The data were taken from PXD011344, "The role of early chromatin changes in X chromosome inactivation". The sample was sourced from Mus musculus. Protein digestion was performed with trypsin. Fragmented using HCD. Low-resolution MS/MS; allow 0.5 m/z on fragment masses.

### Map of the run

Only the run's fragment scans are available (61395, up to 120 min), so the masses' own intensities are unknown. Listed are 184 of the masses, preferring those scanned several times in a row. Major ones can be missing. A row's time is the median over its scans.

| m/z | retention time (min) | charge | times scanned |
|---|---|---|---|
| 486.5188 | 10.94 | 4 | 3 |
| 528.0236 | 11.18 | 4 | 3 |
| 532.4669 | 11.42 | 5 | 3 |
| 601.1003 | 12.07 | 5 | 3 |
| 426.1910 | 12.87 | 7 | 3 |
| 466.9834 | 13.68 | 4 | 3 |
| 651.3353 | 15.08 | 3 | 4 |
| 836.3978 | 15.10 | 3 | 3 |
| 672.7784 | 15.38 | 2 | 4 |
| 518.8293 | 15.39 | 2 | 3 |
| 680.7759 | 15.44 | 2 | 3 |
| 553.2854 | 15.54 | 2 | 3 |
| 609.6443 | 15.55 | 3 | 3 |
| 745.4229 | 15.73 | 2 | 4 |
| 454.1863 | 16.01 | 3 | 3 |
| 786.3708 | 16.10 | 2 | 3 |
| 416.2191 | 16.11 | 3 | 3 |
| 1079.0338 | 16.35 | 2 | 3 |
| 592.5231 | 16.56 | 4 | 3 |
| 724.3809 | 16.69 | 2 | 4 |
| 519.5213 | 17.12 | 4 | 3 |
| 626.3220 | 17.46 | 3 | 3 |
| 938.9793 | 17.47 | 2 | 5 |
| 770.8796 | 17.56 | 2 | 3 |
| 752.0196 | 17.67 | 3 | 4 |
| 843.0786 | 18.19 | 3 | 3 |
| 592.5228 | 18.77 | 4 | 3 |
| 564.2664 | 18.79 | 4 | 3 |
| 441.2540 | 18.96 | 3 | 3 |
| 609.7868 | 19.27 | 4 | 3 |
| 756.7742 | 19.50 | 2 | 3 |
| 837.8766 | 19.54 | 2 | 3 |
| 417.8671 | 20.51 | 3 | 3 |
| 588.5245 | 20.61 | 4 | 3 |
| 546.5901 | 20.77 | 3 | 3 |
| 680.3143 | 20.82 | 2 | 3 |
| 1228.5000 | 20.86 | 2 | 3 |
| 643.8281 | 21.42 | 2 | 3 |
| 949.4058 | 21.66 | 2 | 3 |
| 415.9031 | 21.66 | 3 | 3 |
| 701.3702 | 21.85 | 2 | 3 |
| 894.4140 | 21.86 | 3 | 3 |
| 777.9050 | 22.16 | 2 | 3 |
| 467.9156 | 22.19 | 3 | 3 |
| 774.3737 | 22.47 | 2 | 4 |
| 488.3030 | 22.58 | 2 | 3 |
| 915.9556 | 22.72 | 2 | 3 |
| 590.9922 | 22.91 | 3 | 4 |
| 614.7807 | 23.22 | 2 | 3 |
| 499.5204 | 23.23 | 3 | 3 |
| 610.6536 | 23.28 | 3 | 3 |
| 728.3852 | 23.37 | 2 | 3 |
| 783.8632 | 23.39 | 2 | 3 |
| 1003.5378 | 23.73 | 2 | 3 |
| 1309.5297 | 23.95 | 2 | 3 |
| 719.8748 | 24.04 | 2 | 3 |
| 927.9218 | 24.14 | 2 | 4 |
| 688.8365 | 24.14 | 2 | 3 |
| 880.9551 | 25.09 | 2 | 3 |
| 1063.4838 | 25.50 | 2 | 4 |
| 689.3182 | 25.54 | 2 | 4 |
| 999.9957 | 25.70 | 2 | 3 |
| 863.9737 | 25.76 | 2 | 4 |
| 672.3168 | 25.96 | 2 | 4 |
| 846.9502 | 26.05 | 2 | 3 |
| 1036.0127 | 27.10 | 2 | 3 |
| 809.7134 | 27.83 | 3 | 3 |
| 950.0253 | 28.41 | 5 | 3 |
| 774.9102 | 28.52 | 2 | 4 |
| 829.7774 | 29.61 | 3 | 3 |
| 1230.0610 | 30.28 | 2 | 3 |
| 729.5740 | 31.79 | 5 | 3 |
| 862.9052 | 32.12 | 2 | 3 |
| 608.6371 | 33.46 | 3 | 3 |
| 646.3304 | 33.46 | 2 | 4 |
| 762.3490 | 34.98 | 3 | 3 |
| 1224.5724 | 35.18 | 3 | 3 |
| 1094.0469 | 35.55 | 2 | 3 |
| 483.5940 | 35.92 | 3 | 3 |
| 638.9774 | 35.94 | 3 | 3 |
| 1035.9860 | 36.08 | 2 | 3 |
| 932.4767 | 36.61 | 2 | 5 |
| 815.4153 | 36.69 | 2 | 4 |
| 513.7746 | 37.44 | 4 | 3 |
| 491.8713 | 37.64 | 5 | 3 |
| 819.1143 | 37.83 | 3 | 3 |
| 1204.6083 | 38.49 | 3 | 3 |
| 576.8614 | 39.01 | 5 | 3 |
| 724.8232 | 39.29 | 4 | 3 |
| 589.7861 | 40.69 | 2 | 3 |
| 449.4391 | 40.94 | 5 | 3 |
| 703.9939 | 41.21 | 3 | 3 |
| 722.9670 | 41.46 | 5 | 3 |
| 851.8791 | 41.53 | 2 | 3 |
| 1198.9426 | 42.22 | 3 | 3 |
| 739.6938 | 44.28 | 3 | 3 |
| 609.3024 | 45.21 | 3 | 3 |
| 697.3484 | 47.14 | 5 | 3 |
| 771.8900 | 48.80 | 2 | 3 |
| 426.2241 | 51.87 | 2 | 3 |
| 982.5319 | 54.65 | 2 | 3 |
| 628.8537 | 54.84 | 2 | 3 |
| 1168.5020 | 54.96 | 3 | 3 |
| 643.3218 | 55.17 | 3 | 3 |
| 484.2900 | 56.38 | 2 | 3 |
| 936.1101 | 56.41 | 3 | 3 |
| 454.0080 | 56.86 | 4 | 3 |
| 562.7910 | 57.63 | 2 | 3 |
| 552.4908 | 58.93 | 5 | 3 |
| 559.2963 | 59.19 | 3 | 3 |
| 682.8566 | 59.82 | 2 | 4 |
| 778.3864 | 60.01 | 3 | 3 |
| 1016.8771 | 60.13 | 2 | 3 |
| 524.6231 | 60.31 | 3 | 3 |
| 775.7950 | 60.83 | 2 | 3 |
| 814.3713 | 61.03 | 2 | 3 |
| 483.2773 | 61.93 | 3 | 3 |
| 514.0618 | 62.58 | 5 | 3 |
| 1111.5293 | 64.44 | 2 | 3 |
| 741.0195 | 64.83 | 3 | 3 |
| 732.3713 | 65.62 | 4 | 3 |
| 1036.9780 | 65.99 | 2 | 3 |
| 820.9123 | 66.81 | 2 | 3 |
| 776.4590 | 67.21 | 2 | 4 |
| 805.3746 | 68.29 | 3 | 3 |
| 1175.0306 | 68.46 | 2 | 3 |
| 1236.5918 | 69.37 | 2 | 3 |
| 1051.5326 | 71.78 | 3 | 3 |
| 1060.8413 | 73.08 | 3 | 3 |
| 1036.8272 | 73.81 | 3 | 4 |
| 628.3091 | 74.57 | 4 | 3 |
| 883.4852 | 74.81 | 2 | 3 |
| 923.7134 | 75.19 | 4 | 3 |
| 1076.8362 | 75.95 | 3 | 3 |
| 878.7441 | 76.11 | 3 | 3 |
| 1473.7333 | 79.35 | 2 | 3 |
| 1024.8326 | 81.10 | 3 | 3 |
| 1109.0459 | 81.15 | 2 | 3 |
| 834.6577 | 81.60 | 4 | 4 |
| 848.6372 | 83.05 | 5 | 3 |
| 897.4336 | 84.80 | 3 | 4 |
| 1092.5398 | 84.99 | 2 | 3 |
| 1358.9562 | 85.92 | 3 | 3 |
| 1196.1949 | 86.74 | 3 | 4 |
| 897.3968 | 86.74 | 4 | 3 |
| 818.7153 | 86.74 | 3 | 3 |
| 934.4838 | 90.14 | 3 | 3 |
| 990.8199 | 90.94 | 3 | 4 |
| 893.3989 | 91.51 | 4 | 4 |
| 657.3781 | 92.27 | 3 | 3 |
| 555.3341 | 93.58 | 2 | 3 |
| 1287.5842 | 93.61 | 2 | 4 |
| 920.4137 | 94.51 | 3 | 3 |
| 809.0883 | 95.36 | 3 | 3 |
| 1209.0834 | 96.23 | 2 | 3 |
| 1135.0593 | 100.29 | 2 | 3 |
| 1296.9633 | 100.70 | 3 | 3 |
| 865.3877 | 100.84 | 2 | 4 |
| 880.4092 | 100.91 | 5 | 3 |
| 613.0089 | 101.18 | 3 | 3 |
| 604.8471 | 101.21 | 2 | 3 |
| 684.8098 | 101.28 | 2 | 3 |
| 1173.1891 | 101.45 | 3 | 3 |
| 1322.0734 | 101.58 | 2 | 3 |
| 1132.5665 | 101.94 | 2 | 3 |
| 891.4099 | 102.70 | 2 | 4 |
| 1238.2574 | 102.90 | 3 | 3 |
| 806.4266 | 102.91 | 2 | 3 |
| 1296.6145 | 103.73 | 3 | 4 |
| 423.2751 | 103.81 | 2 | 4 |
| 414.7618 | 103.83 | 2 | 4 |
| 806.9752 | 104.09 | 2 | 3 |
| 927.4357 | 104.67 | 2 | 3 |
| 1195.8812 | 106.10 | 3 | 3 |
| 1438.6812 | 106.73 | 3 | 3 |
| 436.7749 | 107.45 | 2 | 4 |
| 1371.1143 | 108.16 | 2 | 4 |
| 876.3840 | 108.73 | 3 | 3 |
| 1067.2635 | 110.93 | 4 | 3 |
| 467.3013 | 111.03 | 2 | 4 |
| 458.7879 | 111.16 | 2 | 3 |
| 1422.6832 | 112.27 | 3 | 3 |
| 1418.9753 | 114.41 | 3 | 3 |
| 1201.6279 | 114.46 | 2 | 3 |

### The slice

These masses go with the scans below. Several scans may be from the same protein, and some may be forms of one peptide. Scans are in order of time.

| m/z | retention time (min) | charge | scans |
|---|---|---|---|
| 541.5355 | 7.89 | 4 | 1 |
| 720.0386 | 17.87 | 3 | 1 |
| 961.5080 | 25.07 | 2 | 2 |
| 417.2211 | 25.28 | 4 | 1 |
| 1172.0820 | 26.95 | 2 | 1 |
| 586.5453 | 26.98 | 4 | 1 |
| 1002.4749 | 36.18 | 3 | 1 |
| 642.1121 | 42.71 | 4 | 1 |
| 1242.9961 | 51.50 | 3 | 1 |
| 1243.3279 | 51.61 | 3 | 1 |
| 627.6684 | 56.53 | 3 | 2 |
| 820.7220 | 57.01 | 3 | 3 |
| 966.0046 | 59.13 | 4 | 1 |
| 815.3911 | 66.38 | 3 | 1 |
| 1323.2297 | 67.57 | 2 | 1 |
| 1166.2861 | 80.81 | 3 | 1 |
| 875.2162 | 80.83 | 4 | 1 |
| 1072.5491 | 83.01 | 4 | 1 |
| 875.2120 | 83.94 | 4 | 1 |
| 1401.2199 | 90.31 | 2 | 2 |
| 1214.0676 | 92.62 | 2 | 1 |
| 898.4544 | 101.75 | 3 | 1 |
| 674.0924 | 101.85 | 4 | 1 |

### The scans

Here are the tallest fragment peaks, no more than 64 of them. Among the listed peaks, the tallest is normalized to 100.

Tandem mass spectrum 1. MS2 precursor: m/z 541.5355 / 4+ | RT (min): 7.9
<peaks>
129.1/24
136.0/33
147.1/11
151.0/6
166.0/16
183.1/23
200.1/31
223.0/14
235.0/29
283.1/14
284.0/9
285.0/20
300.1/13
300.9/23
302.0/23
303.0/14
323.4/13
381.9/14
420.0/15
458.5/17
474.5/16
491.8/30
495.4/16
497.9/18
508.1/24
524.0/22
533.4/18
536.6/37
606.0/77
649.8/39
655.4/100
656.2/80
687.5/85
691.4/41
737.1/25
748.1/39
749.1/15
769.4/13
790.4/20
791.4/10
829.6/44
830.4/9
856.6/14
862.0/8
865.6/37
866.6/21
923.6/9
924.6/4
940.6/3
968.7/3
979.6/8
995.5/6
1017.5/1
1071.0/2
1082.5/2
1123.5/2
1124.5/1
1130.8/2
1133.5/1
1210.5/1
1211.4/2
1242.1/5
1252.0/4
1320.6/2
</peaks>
Leading candidate: AQPHASVVYSEAGKDKGPPPK
Estimated probability: 0.99
Lower-ranked matches: none
Peak labels: 655.4 = y19³⁺, 687.5 = y13²⁺, 606.0 = y12²⁺, 691.4 = b7, 649.8 = b13²⁺, 865.6 = y17²⁺, 136.0 = Imm-Y, 200.1 = b2, 491.8 = y14³⁺, 737.1 = y14²⁺, 129.1 = y1-H2O, 183.1 = b2-NH3, 790.4 = b8, 497.9 = y10²⁺, 495.4 = y5, 856.6 = y17-H2O²⁺, 147.1 = y1, 791.4 = b8 M+1, 923.6 = y9, 924.6 = y9 M+1

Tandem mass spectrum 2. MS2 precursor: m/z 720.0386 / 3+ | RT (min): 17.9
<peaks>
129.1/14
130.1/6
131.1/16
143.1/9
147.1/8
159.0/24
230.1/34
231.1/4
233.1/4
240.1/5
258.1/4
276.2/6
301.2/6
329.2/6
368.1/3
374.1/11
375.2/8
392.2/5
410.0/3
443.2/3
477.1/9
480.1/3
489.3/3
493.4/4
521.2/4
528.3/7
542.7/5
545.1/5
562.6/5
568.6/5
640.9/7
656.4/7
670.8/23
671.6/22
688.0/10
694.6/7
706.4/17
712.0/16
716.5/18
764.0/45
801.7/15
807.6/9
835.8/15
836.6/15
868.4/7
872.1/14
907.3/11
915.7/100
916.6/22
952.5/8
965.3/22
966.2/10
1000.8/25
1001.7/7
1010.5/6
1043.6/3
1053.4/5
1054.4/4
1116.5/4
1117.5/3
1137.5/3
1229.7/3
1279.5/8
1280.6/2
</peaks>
Leading candidate: SAAVSEQQQLEQKNLEVEK
Estimated probability: 0.99
Lower-ranked matches: none
Peak labels: 915.7 = y15²⁺, 230.1 = b3, 1000.8 = y17²⁺, 159.0 = b2, 670.8 = y11-NH3²⁺ or y11-H2O²⁺, 965.3 = y16²⁺, 131.1 = a2, 872.1 = y14²⁺, 129.1 = y1-H2O, 807.6 = y13²⁺, 147.1 = y1, 276.2 = y2, 301.2 = a4, 329.2 = b4, 545.1 = b6, 258.1 = y2-H2O, 1116.5 = y9, 1229.7 = y10, 1117.5 = y9 M+1

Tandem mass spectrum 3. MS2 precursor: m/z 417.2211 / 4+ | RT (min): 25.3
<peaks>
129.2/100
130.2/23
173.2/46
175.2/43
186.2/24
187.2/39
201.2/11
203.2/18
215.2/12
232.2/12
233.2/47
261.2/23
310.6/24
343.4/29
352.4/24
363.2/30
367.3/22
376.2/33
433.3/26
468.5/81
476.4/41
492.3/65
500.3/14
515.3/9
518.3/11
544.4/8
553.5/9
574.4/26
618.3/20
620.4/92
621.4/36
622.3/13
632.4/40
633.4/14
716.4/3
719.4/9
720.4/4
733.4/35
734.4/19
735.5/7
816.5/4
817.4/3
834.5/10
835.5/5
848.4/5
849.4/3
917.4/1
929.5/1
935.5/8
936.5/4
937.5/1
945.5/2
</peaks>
Leading candidate: GKPYDGITTIKEMGR
Estimated probability: 0.99
Lower-ranked matches: none
Peak labels: 620.4 = y5, 468.5 = y8²⁺, 492.3 = y4, 175.2 = y1, 621.4 = y5 M+1, 733.4 = y6, 363.2 = y3, 186.2 = b2, 310.6 = y5²⁺, 367.3 = y6²⁺, 618.3 = b6, 734.4 = y6 M+1, 215.2 = y2-NH3, 232.2 = y2, 834.5 = y7, 553.5 = y10²⁺, 935.5 = y8, 835.5 = y7 M+1, 936.5 = y8 M+1, 816.5 = y7-H2O, 716.4 = y6-NH3

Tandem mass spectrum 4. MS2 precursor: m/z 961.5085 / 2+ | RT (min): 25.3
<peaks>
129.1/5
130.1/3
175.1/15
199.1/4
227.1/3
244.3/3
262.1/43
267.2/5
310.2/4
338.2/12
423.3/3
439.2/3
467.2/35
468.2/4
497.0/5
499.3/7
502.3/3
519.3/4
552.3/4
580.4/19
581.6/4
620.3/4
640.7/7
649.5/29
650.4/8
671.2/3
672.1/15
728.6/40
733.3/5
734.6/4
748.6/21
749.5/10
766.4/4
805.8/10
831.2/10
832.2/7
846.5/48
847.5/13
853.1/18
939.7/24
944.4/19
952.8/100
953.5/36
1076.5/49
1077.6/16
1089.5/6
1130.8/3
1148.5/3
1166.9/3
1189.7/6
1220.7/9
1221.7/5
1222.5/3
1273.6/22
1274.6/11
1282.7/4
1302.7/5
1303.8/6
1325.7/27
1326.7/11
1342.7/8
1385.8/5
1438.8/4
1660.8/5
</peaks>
Leading candidate: SIHEIPRQDILTQESR
Estimated probability: 0.99
Lower-ranked matches: none
Peak labels: 952.8 = parent-H2O²⁺, 1076.5 = b9, 846.5 = y7, 262.1 = y2, 728.6 = y12²⁺, 953.5 = parent-NH3²⁺, 467.2 = b4, 649.5 = a6, 1325.7 = y11-NH3, 580.4 = b5, 944.4 = y8-NH3 or b8-NH3, 1077.6 = b9 M+1, 175.1 = y1, 672.1 = y11²⁺, 847.5 = y7 M+1, 338.2 = b3, 1326.7 = y11-NH3 M+1, 831.2 = b14²⁺, 1342.7 = y11, 1089.5 = y9, 1189.7 = b10, 1302.7 = b11, 1385.8 = b12-H2O, 733.3 = y6, 1660.8 = b14, 519.3 = y4, 581.6 = b5 M+1, 620.3 = y5, 1438.8 = y12-NH3, 766.4 = b13²⁺, 468.2 = b4 M+1, 552.3 = a5, 310.2 = a3, 244.3 = y2-H2O, 502.3 = y4-NH3, 439.2 = a4

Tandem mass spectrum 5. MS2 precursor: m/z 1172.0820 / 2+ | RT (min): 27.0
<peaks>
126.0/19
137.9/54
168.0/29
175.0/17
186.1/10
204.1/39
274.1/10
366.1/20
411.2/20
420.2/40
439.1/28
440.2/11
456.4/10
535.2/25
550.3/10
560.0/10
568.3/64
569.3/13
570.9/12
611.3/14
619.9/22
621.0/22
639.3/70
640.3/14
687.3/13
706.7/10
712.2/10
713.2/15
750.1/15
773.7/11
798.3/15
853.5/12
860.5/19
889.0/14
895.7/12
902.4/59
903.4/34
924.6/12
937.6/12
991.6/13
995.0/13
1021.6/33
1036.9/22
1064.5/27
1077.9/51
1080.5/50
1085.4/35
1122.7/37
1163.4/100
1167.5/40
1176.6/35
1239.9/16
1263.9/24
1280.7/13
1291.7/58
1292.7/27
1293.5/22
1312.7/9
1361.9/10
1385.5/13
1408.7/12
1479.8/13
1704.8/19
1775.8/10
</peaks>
Leading candidate: STLHEAPKAQLSPGLYDDSSAR
Estimated probability: 0.99
Lower-ranked matches: none
Peak labels: 1163.4 = parent-H2O²⁺, 639.3 = b6, 568.3 = b5, 1077.9 = y20²⁺, 1080.5 = y10, 420.2 = y4, 1167.5 = y11, 1085.4 = b21²⁺, 1176.6 = b11, 1021.6 = y19²⁺, 439.1 = b4, 535.2 = y5, 411.2 = a4, 1704.8 = y16, 175.0 = y1, 640.3 = b6 M+1, 611.3 = a6, 1280.7 = y12, 569.3 = b5 M+1, 1479.8 = y14, 1408.7 = y13, 440.2 = b4 M+1, 1775.8 = y17, 550.3 = b5-H2O, 274.1 = a3

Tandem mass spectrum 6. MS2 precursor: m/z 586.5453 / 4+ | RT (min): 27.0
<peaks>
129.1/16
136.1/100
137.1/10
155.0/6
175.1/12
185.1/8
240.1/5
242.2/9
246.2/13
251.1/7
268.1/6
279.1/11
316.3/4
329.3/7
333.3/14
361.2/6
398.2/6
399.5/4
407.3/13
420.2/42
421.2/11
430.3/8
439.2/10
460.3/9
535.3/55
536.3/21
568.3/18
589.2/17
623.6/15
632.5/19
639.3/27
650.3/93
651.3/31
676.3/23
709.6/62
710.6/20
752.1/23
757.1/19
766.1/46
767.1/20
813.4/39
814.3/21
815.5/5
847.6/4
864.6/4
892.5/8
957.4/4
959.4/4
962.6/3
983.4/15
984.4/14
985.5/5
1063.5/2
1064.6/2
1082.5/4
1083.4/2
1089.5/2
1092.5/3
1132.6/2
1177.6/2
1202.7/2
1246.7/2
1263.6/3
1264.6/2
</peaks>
The same neutral mass as scan 5, at another charge and at about the same time. Shared peaks include scan 5's b4, b5, b6, y1, y4 and y5.
Leading candidate: STLHEAPKAQLSPGLYDDSSAR
Estimated probability: 0.99
Lower-ranked matches: none
Peak labels: 136.1 = Imm-Y, 650.3 = y6, 709.6 = b14²⁺, 535.3 = y5, 766.1 = b15²⁺, 420.2 = y4, 813.4 = y7, 651.3 = y6 M+1, 639.3 = b6, 814.3 = y7 M+1, 536.3 = y5 M+1, 757.1 = b15-H2O²⁺, 632.5 = b12²⁺, 568.3 = b5, 589.2 = b11²⁺, 983.4 = y9, 623.6 = b12-H2O²⁺, 333.3 = y3, 407.3 = y7²⁺, 246.2 = y2, 175.1 = y1, 439.2 = b4, 268.1 = y5²⁺, 864.6 = b8, 1263.6 = b12, 962.6 = b18²⁺, 1246.7 = b12-NH3, 1264.6 = b12 M+1

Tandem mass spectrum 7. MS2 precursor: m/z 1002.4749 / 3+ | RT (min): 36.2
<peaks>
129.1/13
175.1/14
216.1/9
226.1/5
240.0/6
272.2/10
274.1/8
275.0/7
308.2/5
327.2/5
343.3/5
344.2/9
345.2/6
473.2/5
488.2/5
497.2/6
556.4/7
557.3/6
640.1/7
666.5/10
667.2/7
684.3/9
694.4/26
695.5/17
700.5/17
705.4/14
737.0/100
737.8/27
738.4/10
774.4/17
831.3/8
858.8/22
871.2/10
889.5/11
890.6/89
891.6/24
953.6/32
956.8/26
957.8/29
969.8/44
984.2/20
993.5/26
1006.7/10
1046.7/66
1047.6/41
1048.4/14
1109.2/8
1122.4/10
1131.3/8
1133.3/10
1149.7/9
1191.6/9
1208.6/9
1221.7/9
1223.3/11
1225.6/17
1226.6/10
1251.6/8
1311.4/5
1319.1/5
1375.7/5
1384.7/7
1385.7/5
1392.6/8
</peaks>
Leading candidate: SQQESPSPQQQPPLPPSSQSEGM[+15.9949]GQVPR picked at isotope +1
Estimated probability: 0.98
Lower-ranked matches: none
Peak labels: 737.0 = y14²⁺, 890.6 = y17²⁺, 1225.6 = b11, 175.1 = y1, 1223.3 = y23²⁺, 889.5 = y8, 1226.6 = b11 M+1, 272.2 = y2, 1191.6 = y11, 344.2 = b3, 1208.6 = b11-NH3, 216.1 = b2, 1131.3 = y21²⁺, 640.1 = y12²⁺, 556.4 = y5, 1375.7 = y13, 327.2 = b3-NH3, 473.2 = b4

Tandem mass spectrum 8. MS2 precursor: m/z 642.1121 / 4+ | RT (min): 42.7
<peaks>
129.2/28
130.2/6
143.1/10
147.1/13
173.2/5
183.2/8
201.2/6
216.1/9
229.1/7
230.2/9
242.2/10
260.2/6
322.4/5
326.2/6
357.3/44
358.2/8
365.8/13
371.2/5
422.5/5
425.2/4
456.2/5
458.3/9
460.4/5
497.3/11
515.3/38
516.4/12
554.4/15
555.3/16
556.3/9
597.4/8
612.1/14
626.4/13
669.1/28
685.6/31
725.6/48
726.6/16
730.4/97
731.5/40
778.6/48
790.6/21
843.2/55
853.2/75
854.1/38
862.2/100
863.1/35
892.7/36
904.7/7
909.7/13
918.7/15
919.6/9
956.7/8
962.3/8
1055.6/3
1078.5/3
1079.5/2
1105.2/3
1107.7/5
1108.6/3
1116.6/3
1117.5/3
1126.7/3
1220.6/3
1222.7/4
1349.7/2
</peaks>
Leading candidate: KTPEVVQSTRPIIEGSISQGTPIK
Estimated probability: 0.99
Lower-ranked matches: none
Peak labels: 862.2 = b16²⁺, 730.4 = y7, 853.2 = b16-H2O²⁺, 725.6 = b13²⁺, 357.3 = y3, 731.5 = y7 M+1, 515.3 = y5, 892.7 = y17²⁺, 669.1 = b12²⁺, 129.2 = y1-H2O, 555.3 = b5, 918.7 = b17²⁺, 626.4 = a6 or y6-NH3, 909.7 = b17-H2O²⁺, 147.1 = y1, 365.8 = y7²⁺, 516.4 = y5 M+1, 497.3 = y5-H2O, 242.2 = y2-H2O, 230.2 = b2, 458.3 = y4, 962.3 = b18²⁺, 358.2 = y3 M+1, 956.7 = y18²⁺, 260.2 = y2, 322.4 = y6²⁺, 422.5 = y8²⁺, 456.2 = b4, 1055.6 = y20²⁺, 1105.2 = b21²⁺, 1116.6 = y11, 1126.7 = b10

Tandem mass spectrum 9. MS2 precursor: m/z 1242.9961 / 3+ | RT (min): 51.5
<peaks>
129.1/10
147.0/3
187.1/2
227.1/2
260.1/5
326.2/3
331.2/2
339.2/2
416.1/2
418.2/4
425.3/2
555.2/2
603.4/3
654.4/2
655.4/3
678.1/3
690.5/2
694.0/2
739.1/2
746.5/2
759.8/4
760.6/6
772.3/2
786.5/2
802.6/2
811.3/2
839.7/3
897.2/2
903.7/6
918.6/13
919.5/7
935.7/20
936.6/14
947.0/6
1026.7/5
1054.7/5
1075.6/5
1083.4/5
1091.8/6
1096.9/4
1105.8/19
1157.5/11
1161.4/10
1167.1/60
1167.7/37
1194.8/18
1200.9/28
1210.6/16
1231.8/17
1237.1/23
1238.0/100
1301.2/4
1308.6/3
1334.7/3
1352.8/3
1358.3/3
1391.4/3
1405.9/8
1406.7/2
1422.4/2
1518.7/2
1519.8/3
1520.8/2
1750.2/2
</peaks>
Against scan 8, the neutral mass is about 1161.55 Da heavier. Shared peaks include that scan's b5, y1 and y2. Shifted by that mass: scan 8's y3 to 1518.7 (y14 here).
Leading candidate: KTPEVVQSTRPIIEGSISQGTPIKFDNNSGQSAIK
Estimated probability: 0.90
Lower-ranked matches: none
Peak labels: 1167.1 = y33³⁺, 1237.1 = parent-H2O³⁺, 1210.6 = b23²⁺, 918.6 = b17²⁺ or y9, 129.1 = y1-H2O, 1054.7 = b20²⁺, 260.1 = y2, 418.2 = y4, 1301.2 = y25²⁺, 759.8 = y14²⁺, 603.4 = y6, 147.0 = y1, 1308.6 = y12, 331.2 = y3, 690.5 = y7, 786.5 = y8-H2O, 555.2 = b5, 1518.7 = y14, 654.4 = b6

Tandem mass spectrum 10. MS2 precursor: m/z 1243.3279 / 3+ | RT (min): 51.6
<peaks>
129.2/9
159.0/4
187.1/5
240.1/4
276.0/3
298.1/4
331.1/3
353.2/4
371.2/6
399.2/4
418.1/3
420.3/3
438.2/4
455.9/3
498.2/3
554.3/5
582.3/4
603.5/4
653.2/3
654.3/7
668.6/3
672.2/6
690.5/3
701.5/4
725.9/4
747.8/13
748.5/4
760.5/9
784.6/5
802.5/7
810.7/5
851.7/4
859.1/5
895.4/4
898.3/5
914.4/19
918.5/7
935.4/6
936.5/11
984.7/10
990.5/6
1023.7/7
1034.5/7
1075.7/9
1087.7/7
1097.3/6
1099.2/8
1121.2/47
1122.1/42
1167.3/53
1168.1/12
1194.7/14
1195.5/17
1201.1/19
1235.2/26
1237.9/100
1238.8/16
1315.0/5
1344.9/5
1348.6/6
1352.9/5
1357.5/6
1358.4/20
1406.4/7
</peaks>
Leading candidate: KTPEVVQSTRPIIEGSISQGTPIKFDNN[+0.9840]SGQSAIK
Estimated probability: 0.35
Lower-ranked matches: KTPEVVQSTRPIIEGSISQGTPIKFDN[+0.9840]NSGQSAIK - 0.25; KTPEVVQSTRPIIEGSISQGTPIKFDNNSGQSAIK picked at isotope +1 - 0.20; something else - 0.20
Peak labels under the best match: 1167.3 = y33³⁺, 914.4 = y26-H2O³⁺, 1201.1 = y34³⁺ or b23-H2O²⁺, 1194.7 = b34³⁺ or y34-H2O³⁺, 760.5 = y14²⁺ or y22³⁺, 129.2 = y1-H2O, 1075.7 = y21²⁺, 654.3 = b6, 1034.5 = y10, 918.5 = b17²⁺, 603.5 = y6, 438.2 = b4-H2O, 331.1 = y3, 418.1 = y4, 690.5 = y7

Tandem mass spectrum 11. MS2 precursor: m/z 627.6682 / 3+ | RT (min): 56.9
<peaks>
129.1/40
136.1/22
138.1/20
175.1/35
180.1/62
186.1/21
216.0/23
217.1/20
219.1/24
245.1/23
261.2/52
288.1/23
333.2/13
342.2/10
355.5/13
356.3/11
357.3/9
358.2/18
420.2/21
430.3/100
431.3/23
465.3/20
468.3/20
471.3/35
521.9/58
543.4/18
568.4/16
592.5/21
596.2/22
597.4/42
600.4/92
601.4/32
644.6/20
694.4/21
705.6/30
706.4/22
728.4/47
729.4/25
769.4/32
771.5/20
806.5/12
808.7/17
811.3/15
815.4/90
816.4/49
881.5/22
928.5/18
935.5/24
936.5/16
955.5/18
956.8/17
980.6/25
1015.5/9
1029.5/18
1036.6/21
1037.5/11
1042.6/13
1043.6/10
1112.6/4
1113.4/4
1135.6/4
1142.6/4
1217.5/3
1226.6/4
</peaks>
Leading candidate: IM[+15.9949]PLPSGGPSISQGLPASR
Estimated probability: 0.99
Lower-ranked matches: none
Peak labels: 430.3 = y4, 600.4 = y6, 815.4 = y8, 261.2 = b2, 816.4 = y8 M+1, 728.4 = y7, 175.1 = y1, 471.3 = b4, 601.4 = y6 M+1, 769.4 = b8, 729.4 = y7 M+1, 935.5 = b10-H2O, 431.3 = y4 M+1, 245.1 = y2-NH3, 706.4 = y15²⁺, 694.4 = b7-H2O, 468.3 = b10-H2O²⁺, 465.3 = y9²⁺, 543.4 = y5, 358.2 = b3, 928.5 = y9, 936.5 = b10-H2O M+1, 568.4 = b12-H2O²⁺ or b5, 811.3 = y17²⁺, 333.2 = y3, 1015.5 = y10, 1112.6 = y11, 1226.6 = y13, 1113.4 = y11 M+1, 1135.6 = b12-H2O

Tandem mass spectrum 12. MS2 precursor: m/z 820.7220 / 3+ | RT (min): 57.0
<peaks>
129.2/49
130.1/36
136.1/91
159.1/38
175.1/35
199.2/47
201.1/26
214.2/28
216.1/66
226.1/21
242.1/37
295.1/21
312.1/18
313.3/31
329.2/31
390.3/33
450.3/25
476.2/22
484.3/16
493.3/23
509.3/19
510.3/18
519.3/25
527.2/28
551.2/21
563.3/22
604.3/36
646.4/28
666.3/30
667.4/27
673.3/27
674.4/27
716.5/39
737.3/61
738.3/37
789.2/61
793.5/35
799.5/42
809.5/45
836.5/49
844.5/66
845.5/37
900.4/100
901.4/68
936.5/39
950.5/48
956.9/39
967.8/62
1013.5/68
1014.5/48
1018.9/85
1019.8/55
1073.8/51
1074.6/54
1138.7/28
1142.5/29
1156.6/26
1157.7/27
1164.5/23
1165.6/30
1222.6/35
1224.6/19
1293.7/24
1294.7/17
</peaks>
Leading candidate: QLSPTPGYPSQYQLYAM[+15.9949]ENTR
Estimated probability: 0.99
Lower-ranked matches: none
Peak labels: 900.4 = y7, 136.1 = Imm-Y, 901.4 = y7 M+1, 1013.5 = y8, 844.5 = b8, 967.8 = y16²⁺, 737.3 = y6, 1014.5 = y8 M+1, 845.5 = b8 M+1, 242.1 = b2, 738.3 = y6 M+1, 175.1 = y1, 390.3 = y3, 329.2 = b3, 666.3 = y5, 527.2 = b5, 214.2 = a2, 1157.7 = y20-H2O²⁺, 1156.6 = b11, 519.3 = y4, 509.3 = b5-H2O, 312.1 = b3-NH3

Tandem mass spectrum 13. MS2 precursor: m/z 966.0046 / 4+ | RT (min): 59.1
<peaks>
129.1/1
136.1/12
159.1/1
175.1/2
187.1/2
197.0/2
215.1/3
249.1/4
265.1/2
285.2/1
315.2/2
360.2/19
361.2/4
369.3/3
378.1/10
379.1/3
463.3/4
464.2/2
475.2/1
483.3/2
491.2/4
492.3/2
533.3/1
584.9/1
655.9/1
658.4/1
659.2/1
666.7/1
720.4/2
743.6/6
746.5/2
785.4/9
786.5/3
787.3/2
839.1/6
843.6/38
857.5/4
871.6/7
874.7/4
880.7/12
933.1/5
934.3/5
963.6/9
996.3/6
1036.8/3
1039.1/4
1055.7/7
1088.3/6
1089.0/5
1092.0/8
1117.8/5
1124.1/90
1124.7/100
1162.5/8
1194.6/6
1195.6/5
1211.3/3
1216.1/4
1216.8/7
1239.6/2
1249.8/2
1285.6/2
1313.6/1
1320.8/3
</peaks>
Leading candidate: ITYIPGTQVTFPPRPYNAASLSPGHPTHLAAAASAER picked at isotope +1
Estimated probability: 0.95
Lower-ranked matches: none
Peak labels: 1124.1 = y33³⁺, 843.6 = y17²⁺, 360.2 = b3-H2O, 136.1 = Imm-Y, 880.7 = y26³⁺, 378.1 = b3, 963.6 = y28³⁺, 1194.6 = y12, 743.6 = y15²⁺, 1195.6 = y12 M+1, 463.3 = a4, 1216.1 = y35³⁺, 361.2 = b3-H2O M+1, 857.5 = b8-NH3, 491.2 = b4, 379.1 = b3 M+1, 215.1 = b2, 1249.8 = y36³⁺, 187.1 = a2, 175.1 = y1

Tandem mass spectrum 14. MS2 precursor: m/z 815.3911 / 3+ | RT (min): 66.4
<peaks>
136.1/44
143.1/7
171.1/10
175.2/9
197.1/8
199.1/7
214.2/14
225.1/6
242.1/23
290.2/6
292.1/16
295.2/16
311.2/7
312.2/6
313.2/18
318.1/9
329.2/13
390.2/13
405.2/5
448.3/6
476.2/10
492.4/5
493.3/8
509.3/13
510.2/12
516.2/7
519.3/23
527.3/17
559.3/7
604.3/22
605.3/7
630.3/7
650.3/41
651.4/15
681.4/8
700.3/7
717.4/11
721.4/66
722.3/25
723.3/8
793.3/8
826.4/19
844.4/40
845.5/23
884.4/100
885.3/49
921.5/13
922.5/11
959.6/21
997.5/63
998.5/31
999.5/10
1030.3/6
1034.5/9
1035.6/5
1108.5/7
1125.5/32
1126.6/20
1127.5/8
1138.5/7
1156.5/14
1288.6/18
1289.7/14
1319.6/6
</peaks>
Relative to scan 12, the neutral mass is about 15.99 Da lighter. The peaks in common include that scan's b2, b3, b5, b8, b11, y1, y3 and y4. Moved by the same mass, divided by the ion's charge: that scan's y5 to 650.3, y6 to 721.4, y7 to 884.4, y8 to 997.5, y16²⁺ to 959.6.
Leading candidate: QLSPTPGYPSQYQLYAMENTR
Estimated probability: 0.99
Lower-ranked matches: none
Peak labels: 884.4 = y7, 721.4 = y6, 997.5 = y8, 885.3 = y7 M+1, 136.1 = Imm-Y, 650.3 = y5, 844.4 = b8, 1125.5 = y9, 998.5 = y8 M+1, 722.3 = y6 M+1, 519.3 = y4, 242.1 = b2, 845.5 = b8 M+1, 959.6 = y16²⁺, 1126.6 = y9 M+1, 826.4 = b8-H2O, 1288.6 = y10, 527.3 = b5, 651.4 = y5 M+1, 214.2 = a2, 1289.7 = y10 M+1, 1156.5 = b11, 329.2 = b3, 509.3 = b5-H2O, 390.2 = y3, 175.2 = y1, 681.4 = b7, 1138.5 = b11-H2O, 1108.5 = y9-NH3, 311.2 = b3-H2O, 1319.6 = b12, 225.1 = b2-NH3

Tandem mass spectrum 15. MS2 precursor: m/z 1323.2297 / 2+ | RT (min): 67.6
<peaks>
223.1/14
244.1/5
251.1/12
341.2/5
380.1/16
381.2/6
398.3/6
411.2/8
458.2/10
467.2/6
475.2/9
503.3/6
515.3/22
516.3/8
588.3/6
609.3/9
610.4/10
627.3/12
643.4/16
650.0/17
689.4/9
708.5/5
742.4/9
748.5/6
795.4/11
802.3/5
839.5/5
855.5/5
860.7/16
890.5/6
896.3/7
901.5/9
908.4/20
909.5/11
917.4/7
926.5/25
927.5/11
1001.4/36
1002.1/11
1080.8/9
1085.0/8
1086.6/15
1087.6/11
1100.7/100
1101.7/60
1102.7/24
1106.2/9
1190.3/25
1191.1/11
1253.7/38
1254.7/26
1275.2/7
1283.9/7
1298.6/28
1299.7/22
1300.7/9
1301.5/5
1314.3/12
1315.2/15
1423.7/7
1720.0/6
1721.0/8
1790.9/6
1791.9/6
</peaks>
Leading candidate: GSITQGTPALPQAGIPTEALVKGPVSR
Estimated probability: 0.90
Lower-ranked matches: none
Peak labels: 1253.7 = y12, 1001.4 = y20²⁺, 1254.7 = y12 M+1, 926.5 = b10 or y9, 515.3 = y5, 908.4 = b10-H2O, 860.7 = y17²⁺, 643.4 = y6, 1315.2 = parent-NH3²⁺, 627.3 = b7-H2O, 1314.3 = parent-H2O²⁺, 795.4 = b9-H2O, 909.5 = b10-H2O M+1, 458.2 = y4, 742.4 = b8 or y7, 1423.7 = y14, 1790.9 = b19, 1791.9 = b19 M+1, 341.2 = b4-H2O, 855.5 = y8, 244.1 = y2-H2O

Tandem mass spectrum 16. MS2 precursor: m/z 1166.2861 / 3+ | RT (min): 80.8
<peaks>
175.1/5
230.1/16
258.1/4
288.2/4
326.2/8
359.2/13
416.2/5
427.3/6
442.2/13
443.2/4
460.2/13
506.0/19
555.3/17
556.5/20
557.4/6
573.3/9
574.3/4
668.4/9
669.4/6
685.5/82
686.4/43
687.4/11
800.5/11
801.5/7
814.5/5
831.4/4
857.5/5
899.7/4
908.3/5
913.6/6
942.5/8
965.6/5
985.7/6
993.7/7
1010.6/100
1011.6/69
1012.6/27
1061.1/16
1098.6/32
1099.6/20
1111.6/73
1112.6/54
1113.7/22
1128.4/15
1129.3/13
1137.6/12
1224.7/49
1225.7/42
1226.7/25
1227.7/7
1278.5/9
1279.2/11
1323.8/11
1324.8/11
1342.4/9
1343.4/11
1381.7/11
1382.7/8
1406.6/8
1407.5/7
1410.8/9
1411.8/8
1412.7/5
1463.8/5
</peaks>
Leading candidate: TQETILQQRPSVFQGTNGTSVITPLDPTAQLR
Estimated probability: 0.99
Lower-ranked matches: none
Peak labels: 1010.6 = y9, 685.5 = y6, 1111.6 = y10, 1011.6 = y9 M+1, 1112.6 = y10 M+1, 1224.7 = y11, 1225.7 = y11 M+1, 1098.6 = b9, 556.5 = y10²⁺, 1099.6 = b9 M+1, 506.0 = y9²⁺, 555.3 = b5-H2O, 230.1 = b2, 359.2 = b3, 460.2 = b4, 442.2 = b4-H2O, 1323.8 = y12, 1381.7 = b12, 1324.8 = y12 M+1, 800.5 = y7, 668.4 = b6-H2O or y6-NH3, 1278.5 = y24²⁺, 1342.4 = y25²⁺, 1410.8 = y13, 573.3 = b5, 1411.8 = y13 M+1, 942.5 = b8, 1382.7 = b12 M+1, 913.6 = y8, 908.3 = b16²⁺, 814.5 = b7, 175.1 = y1, 857.5 = b15²⁺, 416.2 = y3, 574.3 = b5 M+1, 288.2 = y2

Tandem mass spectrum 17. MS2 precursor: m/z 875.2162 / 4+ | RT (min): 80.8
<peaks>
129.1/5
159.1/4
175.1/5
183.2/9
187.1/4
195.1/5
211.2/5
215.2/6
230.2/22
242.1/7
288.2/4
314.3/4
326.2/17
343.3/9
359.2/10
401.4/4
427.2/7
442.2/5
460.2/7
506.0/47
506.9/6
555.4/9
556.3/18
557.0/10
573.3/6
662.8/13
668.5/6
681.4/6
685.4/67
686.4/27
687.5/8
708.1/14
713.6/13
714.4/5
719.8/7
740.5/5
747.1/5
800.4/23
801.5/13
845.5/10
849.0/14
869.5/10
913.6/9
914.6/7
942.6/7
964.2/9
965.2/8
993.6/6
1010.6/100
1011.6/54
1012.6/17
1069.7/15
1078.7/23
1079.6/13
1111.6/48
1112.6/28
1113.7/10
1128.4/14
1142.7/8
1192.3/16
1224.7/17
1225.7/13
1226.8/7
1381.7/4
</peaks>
Leading candidate: TQETILQQRPSVFQGTNGTSVITPLDPTAQLR picked at isotope +1
Estimated probability: 0.90
Lower-ranked matches: none
Peak labels: 1010.6 = y9, 685.4 = y6, 1011.6 = y9 M+1, 1111.6 = y10, 506.0 = y9²⁺, 1112.6 = y10 M+1, 1078.7 = b20-H2O²⁺, 800.4 = y7, 230.2 = b2, 556.3 = y10²⁺ or b5-NH3, 1224.7 = y11, 1128.4 = b21-H2O²⁺, 801.5 = y7 M+1, 1225.7 = y11 M+1, 359.2 = b3, 555.4 = b5-H2O, 913.6 = y8, 343.3 = y6²⁺, 1142.7 = y22-H2O²⁺, 942.6 = b8, 914.6 = y8 M+1, 460.2 = b4, 573.3 = b5, 442.2 = b4-H2O, 175.1 = y1, 288.2 = y2, 1381.7 = b12

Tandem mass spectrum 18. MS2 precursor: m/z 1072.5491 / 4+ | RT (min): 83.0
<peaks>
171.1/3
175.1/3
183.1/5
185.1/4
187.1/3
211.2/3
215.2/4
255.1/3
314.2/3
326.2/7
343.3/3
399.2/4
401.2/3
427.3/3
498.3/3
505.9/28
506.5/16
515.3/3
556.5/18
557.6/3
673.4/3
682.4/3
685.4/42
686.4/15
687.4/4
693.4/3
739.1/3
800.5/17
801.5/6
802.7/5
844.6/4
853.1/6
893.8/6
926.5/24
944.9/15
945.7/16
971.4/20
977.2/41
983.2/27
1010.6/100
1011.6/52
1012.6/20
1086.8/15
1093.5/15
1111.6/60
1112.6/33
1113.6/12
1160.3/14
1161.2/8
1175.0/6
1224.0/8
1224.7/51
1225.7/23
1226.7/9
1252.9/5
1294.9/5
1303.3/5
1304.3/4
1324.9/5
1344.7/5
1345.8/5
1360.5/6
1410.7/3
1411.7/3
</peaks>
Leading candidate: SPS[+79.9663]PSVRTQETILQQRPSVFQGTNGTSVITPLDPTAQLR
Estimated probability: 0.40
Lower-ranked matches: SPSPS[+79.9663]VRTQETILQQRPSVFQGTNGTSVITPLDPTAQLR - 0.35; SPSPSVRT[+79.9663]QETILQQRPSVFQGTNGTSVITPLDPTAQLR - 0.05; SPSPSVRTQET[+79.9663]ILQQRPSVFQGTNGTSVITPLDPTAQLR - 0.05
Too few site-determining ions to place the modification firmly.
Peak labels under the best match: 1010.6 = y9, 1111.6 = y10, 1011.6 = y9 M+1, 1224.7 = y11, 685.4 = y6, 1112.6 = y10 M+1, 505.9 = y9²⁺, 983.2 = b27-H2O³⁺ or b27-NH3³⁺, 926.5 = b25³⁺, 1225.7 = y11 M+1, 556.5 = y10²⁺, 800.5 = y7, 1086.8 = b19²⁺, 1093.5 = b30³⁺ or y10-H2O, 944.9 = b16²⁺ or b17-H3PO4²⁺, 686.4 = y6 M+1, 1160.3 = b20²⁺, 801.5 = y7 M+1, 1175.0 = b21-H3PO4²⁺, 1303.3 = b23²⁺, 399.2 = y3-NH3, 185.1 = b2, 739.1 = b13²⁺, 1410.7 = y13, 693.4 = b7-H3PO4, 343.3 = y6²⁺, 175.1 = y1, 682.4 = b12²⁺, 1411.7 = y13 M+1

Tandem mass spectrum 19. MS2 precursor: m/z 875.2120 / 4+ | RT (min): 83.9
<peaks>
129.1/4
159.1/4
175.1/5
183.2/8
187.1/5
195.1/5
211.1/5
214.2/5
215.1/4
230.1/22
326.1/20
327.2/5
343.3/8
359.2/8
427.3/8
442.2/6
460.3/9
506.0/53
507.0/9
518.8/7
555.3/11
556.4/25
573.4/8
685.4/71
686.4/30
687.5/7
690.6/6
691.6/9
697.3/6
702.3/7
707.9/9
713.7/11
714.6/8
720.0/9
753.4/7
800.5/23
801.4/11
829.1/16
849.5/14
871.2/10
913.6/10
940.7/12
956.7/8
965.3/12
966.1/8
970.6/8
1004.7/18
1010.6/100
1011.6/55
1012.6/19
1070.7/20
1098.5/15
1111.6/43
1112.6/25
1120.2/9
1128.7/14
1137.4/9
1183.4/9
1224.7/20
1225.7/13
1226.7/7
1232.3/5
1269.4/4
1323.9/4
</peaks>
Against scan 16, the neutral mass is about 0.98 Da heavier. Recurring here: scan 16's y6, y7, y8, y9, y9²⁺, y10, y11 and y12.
Leading candidate: TQETILQQRPSVFQGTN[+0.9840]GTSVITPLDPTAQLR
Estimated probability: 0.75
Lower-ranked matches: TQETILQQRPSVFQ[+0.9840]GTNGTSVITPLDPTAQLR - 0.05; something else - 0.20
Too few site-determining ions to place the modification firmly.
Peak labels under the best match: 1010.6 = y9, 685.4 = y6, 1011.6 = y9 M+1, 506.0 = y9²⁺, 1111.6 = y10, 1112.6 = y10 M+1, 800.5 = y7, 230.1 = b2, 1224.7 = y11, 829.1 = b14²⁺, 1098.5 = b9, 1128.7 = b21-H2O²⁺, 1225.7 = y11 M+1, 965.3 = b17²⁺, 555.3 = b5-H2O, 801.4 = y7 M+1, 913.6 = y8, 460.3 = b4, 691.6 = b12²⁺, 573.4 = b5, 343.3 = y6²⁺, 359.2 = b3, 956.7 = b17-H2O²⁺, 442.2 = b4-H2O, 175.1 = y1, 1323.9 = y12

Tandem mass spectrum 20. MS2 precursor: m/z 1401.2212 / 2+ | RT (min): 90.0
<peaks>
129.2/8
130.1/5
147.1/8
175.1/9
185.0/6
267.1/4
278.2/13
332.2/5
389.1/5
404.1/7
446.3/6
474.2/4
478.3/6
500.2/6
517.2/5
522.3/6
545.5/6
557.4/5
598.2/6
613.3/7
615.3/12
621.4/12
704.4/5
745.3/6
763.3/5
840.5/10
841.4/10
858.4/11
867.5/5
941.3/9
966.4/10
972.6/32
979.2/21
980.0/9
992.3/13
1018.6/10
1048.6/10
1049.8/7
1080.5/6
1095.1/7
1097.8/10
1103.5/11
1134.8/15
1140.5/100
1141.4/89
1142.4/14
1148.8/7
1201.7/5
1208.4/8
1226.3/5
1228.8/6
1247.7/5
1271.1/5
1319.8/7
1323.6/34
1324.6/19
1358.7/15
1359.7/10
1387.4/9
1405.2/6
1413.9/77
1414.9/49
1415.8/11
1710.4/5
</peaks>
Leading candidate: GIIDLTNMPPTILVPHAGGTSTPPMDR
Estimated probability: 0.90
Lower-ranked matches: none
Peak labels: 1323.6 = y13, 972.6 = y19²⁺, 1324.6 = y13 M+1, 615.3 = y5, 858.4 = b8, 840.5 = b8-H2O, 1018.6 = y10, 175.1 = y1, 404.1 = y3-NH3, 1095.1 = y21²⁺, 613.3 = b6, 500.2 = y4-H2O, 598.2 = y5-NH3, 267.1 = b3-NH3

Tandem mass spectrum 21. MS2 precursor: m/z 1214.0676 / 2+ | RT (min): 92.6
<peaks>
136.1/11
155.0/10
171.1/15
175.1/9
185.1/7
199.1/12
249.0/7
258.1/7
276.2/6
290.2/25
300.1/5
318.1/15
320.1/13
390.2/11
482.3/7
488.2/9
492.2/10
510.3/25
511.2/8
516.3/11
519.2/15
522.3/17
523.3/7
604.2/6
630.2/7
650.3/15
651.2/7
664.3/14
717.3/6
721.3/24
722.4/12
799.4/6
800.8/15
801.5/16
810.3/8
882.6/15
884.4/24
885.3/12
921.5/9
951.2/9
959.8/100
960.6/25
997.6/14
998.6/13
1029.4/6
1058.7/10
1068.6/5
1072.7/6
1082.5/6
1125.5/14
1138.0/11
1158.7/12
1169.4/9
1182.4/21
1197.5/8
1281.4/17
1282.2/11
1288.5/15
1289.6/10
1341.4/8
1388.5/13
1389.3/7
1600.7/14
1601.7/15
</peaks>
Relative to scan 14, this peptide measures about 17.03 Da lighter. Shared peaks include that scan's y4, y5, y6, y7, y8, y9, y10 and y16²⁺. Moved by the same mass: that scan's b5 to 510.3, b7 to 664.3.
Leading candidate: [-17.0265]-QLSPTPGYPSQYQLYAMENTR
Estimated probability: 0.99
Lower-ranked matches: none
Peak labels: 959.8 = y16²⁺, 510.3 = b5, 884.4 = y7, 721.3 = y6, 800.8 = y13²⁺, 882.6 = y14²⁺, 1288.5 = y10, 519.2 = y4, 1601.7 = y13 M+1, 650.3 = y5, 664.3 = b7, 1125.5 = y9, 1600.7 = y13, 997.6 = y8, 885.3 = y7 M+1, 722.4 = y6 M+1, 1158.7 = y20²⁺, 390.2 = y3, 136.1 = Imm-Y, 1289.6 = y10 M+1, 492.2 = b5-H2O, 1058.7 = y18²⁺, 175.1 = y1, 810.3 = b8-NH3, 511.2 = b5 M+1, 482.3 = a5, 651.2 = y5 M+1, 258.1 = y2-H2O, 276.2 = y2, 799.4 = a8

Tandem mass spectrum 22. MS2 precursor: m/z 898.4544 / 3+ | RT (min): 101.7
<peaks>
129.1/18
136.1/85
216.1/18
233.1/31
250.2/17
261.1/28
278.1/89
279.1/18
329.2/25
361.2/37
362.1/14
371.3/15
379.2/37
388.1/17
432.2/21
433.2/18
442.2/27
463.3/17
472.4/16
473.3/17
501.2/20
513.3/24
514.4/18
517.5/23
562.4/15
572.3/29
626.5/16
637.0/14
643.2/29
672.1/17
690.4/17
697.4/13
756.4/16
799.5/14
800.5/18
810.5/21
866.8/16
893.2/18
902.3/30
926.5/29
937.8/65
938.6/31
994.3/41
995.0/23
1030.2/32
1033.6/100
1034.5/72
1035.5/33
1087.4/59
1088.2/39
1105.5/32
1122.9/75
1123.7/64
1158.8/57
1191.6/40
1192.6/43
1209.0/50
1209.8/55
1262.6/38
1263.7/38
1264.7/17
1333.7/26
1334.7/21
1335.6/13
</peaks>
Leading candidate: YNTAADALAALVDAAASAPQMDVSKTK
Estimated probability: 0.99
Lower-ranked matches: none
Peak labels: 1033.6 = y9, 278.1 = b2, 136.1 = Imm-Y, 1122.9 = y23²⁺, 1034.5 = y9 M+1, 937.8 = y19²⁺, 1087.4 = y22²⁺, 1209.0 = y25²⁺, 994.3 = y20²⁺, 1191.6 = y11, 1262.6 = y12, 1263.7 = y12 M+1, 379.2 = b3, 361.2 = b3-H2O, 902.3 = y18²⁺, 261.1 = b2-NH3, 1333.7 = y13, 517.5 = y9²⁺, 1334.7 = y13 M+1, 432.2 = b4-H2O, 129.1 = y1-H2O, 672.1 = b14-H2O²⁺, 250.2 = a2, 463.3 = y4, 866.8 = y17²⁺, 562.4 = y5

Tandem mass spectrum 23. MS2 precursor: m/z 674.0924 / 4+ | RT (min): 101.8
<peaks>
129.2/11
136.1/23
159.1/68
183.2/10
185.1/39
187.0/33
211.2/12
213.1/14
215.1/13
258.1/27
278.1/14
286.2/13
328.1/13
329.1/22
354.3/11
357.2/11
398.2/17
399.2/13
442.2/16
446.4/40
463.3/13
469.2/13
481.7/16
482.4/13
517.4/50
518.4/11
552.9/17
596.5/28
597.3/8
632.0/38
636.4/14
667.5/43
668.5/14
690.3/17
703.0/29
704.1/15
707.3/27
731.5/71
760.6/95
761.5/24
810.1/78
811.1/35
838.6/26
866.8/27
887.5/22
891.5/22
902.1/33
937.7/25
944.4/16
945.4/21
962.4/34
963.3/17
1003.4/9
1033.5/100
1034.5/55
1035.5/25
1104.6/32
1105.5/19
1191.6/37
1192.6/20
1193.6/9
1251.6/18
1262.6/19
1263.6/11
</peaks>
The same neutral mass as scan 22, at another charge and at about the same time. Recurring here: that scan's y4, y9, y9²⁺, y11, y12, y17²⁺, y18²⁺ and y19²⁺.
Leading candidate: YNTAADALAALVDAAASAPQMDVSKTK
Estimated probability: 0.99
Lower-ranked matches: none
Peak labels: 1033.5 = y9, 760.6 = y15²⁺, 810.1 = y16²⁺, 1034.5 = y9 M+1, 517.4 = y9²⁺, 667.5 = y13²⁺, 632.0 = y12²⁺, 1191.6 = y11, 962.4 = b10, 902.1 = y18²⁺, 1104.6 = y10, 703.0 = y14²⁺, 596.5 = y11²⁺, 707.3 = b7, 866.8 = y17²⁺, 937.7 = y19²⁺, 136.1 = Imm-Y, 891.5 = b9, 945.4 = b10-NH3, 1192.6 = y11 M+1, 1105.5 = y10 M+1, 1262.6 = y12, 963.3 = b10 M+1, 690.3 = b7-NH3, 552.9 = y10²⁺, 944.4 = b10-H2O, 636.4 = b6 or b13-H2O²⁺, 278.1 = b2, 469.2 = y14³⁺ or y8²⁺, 463.3 = y4, 129.2 = y1-H2O, 1263.6 = y12 M+1

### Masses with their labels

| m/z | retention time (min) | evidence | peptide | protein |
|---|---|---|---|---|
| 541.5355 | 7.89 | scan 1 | AQPHASVVYSEAGKDKGPPPK | Ncor1 |
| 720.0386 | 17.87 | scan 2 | SAAVSEQQQLEQKNLEVEK | Ncor1 |
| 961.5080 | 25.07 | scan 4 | SIHEIPRQDILTQESR | Ncor1 |
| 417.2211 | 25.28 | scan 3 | GKPYDGITTIKEMGR | Ncor1 |
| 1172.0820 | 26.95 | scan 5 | STLHEAPKAQLSPGLYDDSSAR | Ncor1 |
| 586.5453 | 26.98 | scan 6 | STLHEAPKAQLSPGLYDDSSAR | Ncor1 |
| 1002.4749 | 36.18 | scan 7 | SQQESPSPQQQPPLPPSSQSEGM[+15.9949]GQVPR picked at isotope +1 | Ncor1 |
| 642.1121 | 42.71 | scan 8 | KTPEVVQSTRPIIEGSISQGTPIK | Ncor1 |
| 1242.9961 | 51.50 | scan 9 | KTPEVVQSTRPIIEGSISQGTPIKFDNNSGQSAIK | Ncor1 |
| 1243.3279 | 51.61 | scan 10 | KTPEVVQSTRPIIEGSISQGTPIKFDNN[+0.9840]SGQSAIK (only a guess) | Ncor1, if the peptide is right |
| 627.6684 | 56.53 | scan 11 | IM[+15.9949]PLPSGGPSISQGLPASR | Ncor1 |
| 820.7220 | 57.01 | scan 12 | QLSPTPGYPSQYQLYAM[+15.9949]ENTR | Ncor1 |
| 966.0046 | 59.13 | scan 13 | ITYIPGTQVTFPPRPYNAASLSPGHPTHLAAAASAER picked at isotope +1 | Ncor1 |
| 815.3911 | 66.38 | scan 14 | QLSPTPGYPSQYQLYAMENTR | Ncor1 |
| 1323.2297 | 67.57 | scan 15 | GSITQGTPALPQAGIPTEALVKGPVSR | Ncor1 |
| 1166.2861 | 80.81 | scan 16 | TQETILQQRPSVFQGTNGTSVITPLDPTAQLR | Ncor1 |
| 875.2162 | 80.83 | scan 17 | TQETILQQRPSVFQGTNGTSVITPLDPTAQLR picked at isotope +1 | Ncor1 |
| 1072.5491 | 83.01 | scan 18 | SPS[+79.9663]PSVRTQETILQQRPSVFQGTNGTSVITPLDPTAQLR (site uncertain) | Ncor1 |
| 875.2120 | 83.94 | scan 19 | TQETILQQRPSVFQGTN[+0.9840]GTSVITPLDPTAQLR (site uncertain) | Ncor1 |
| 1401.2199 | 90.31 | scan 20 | GIIDLTNMPPTILVPHAGGTSTPPMDR | Ncor1 |
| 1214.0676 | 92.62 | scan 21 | [-17.0265]-QLSPTPGYPSQYQLYAMENTR | Ncor1 |
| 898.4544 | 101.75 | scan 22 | YNTAADALAALVDAAASAPQMDVSKTK | Ncor1 |
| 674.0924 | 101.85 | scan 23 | YNTAADALAALVDAAASAPQMDVSKTK | Ncor1 |

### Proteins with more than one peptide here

- Scans 1, 2, 3, 4, 5, 6, 7, 8, 9, 11, 12, 13, 14, 15, 16, 17, 18, 19, 20, 21, 22 and 23: 16 peptides of Nuclear receptor corepressor 1 (Ncor1, Q60974). These scans cover residues 1174-1200, 1346-1411, 1470-1491, 1596-1616, 1657-1720, 1772-1856, 1873-1891, 1908-1928 and 2035-2062 of its 2453 residues. Scan 10 may belong here too.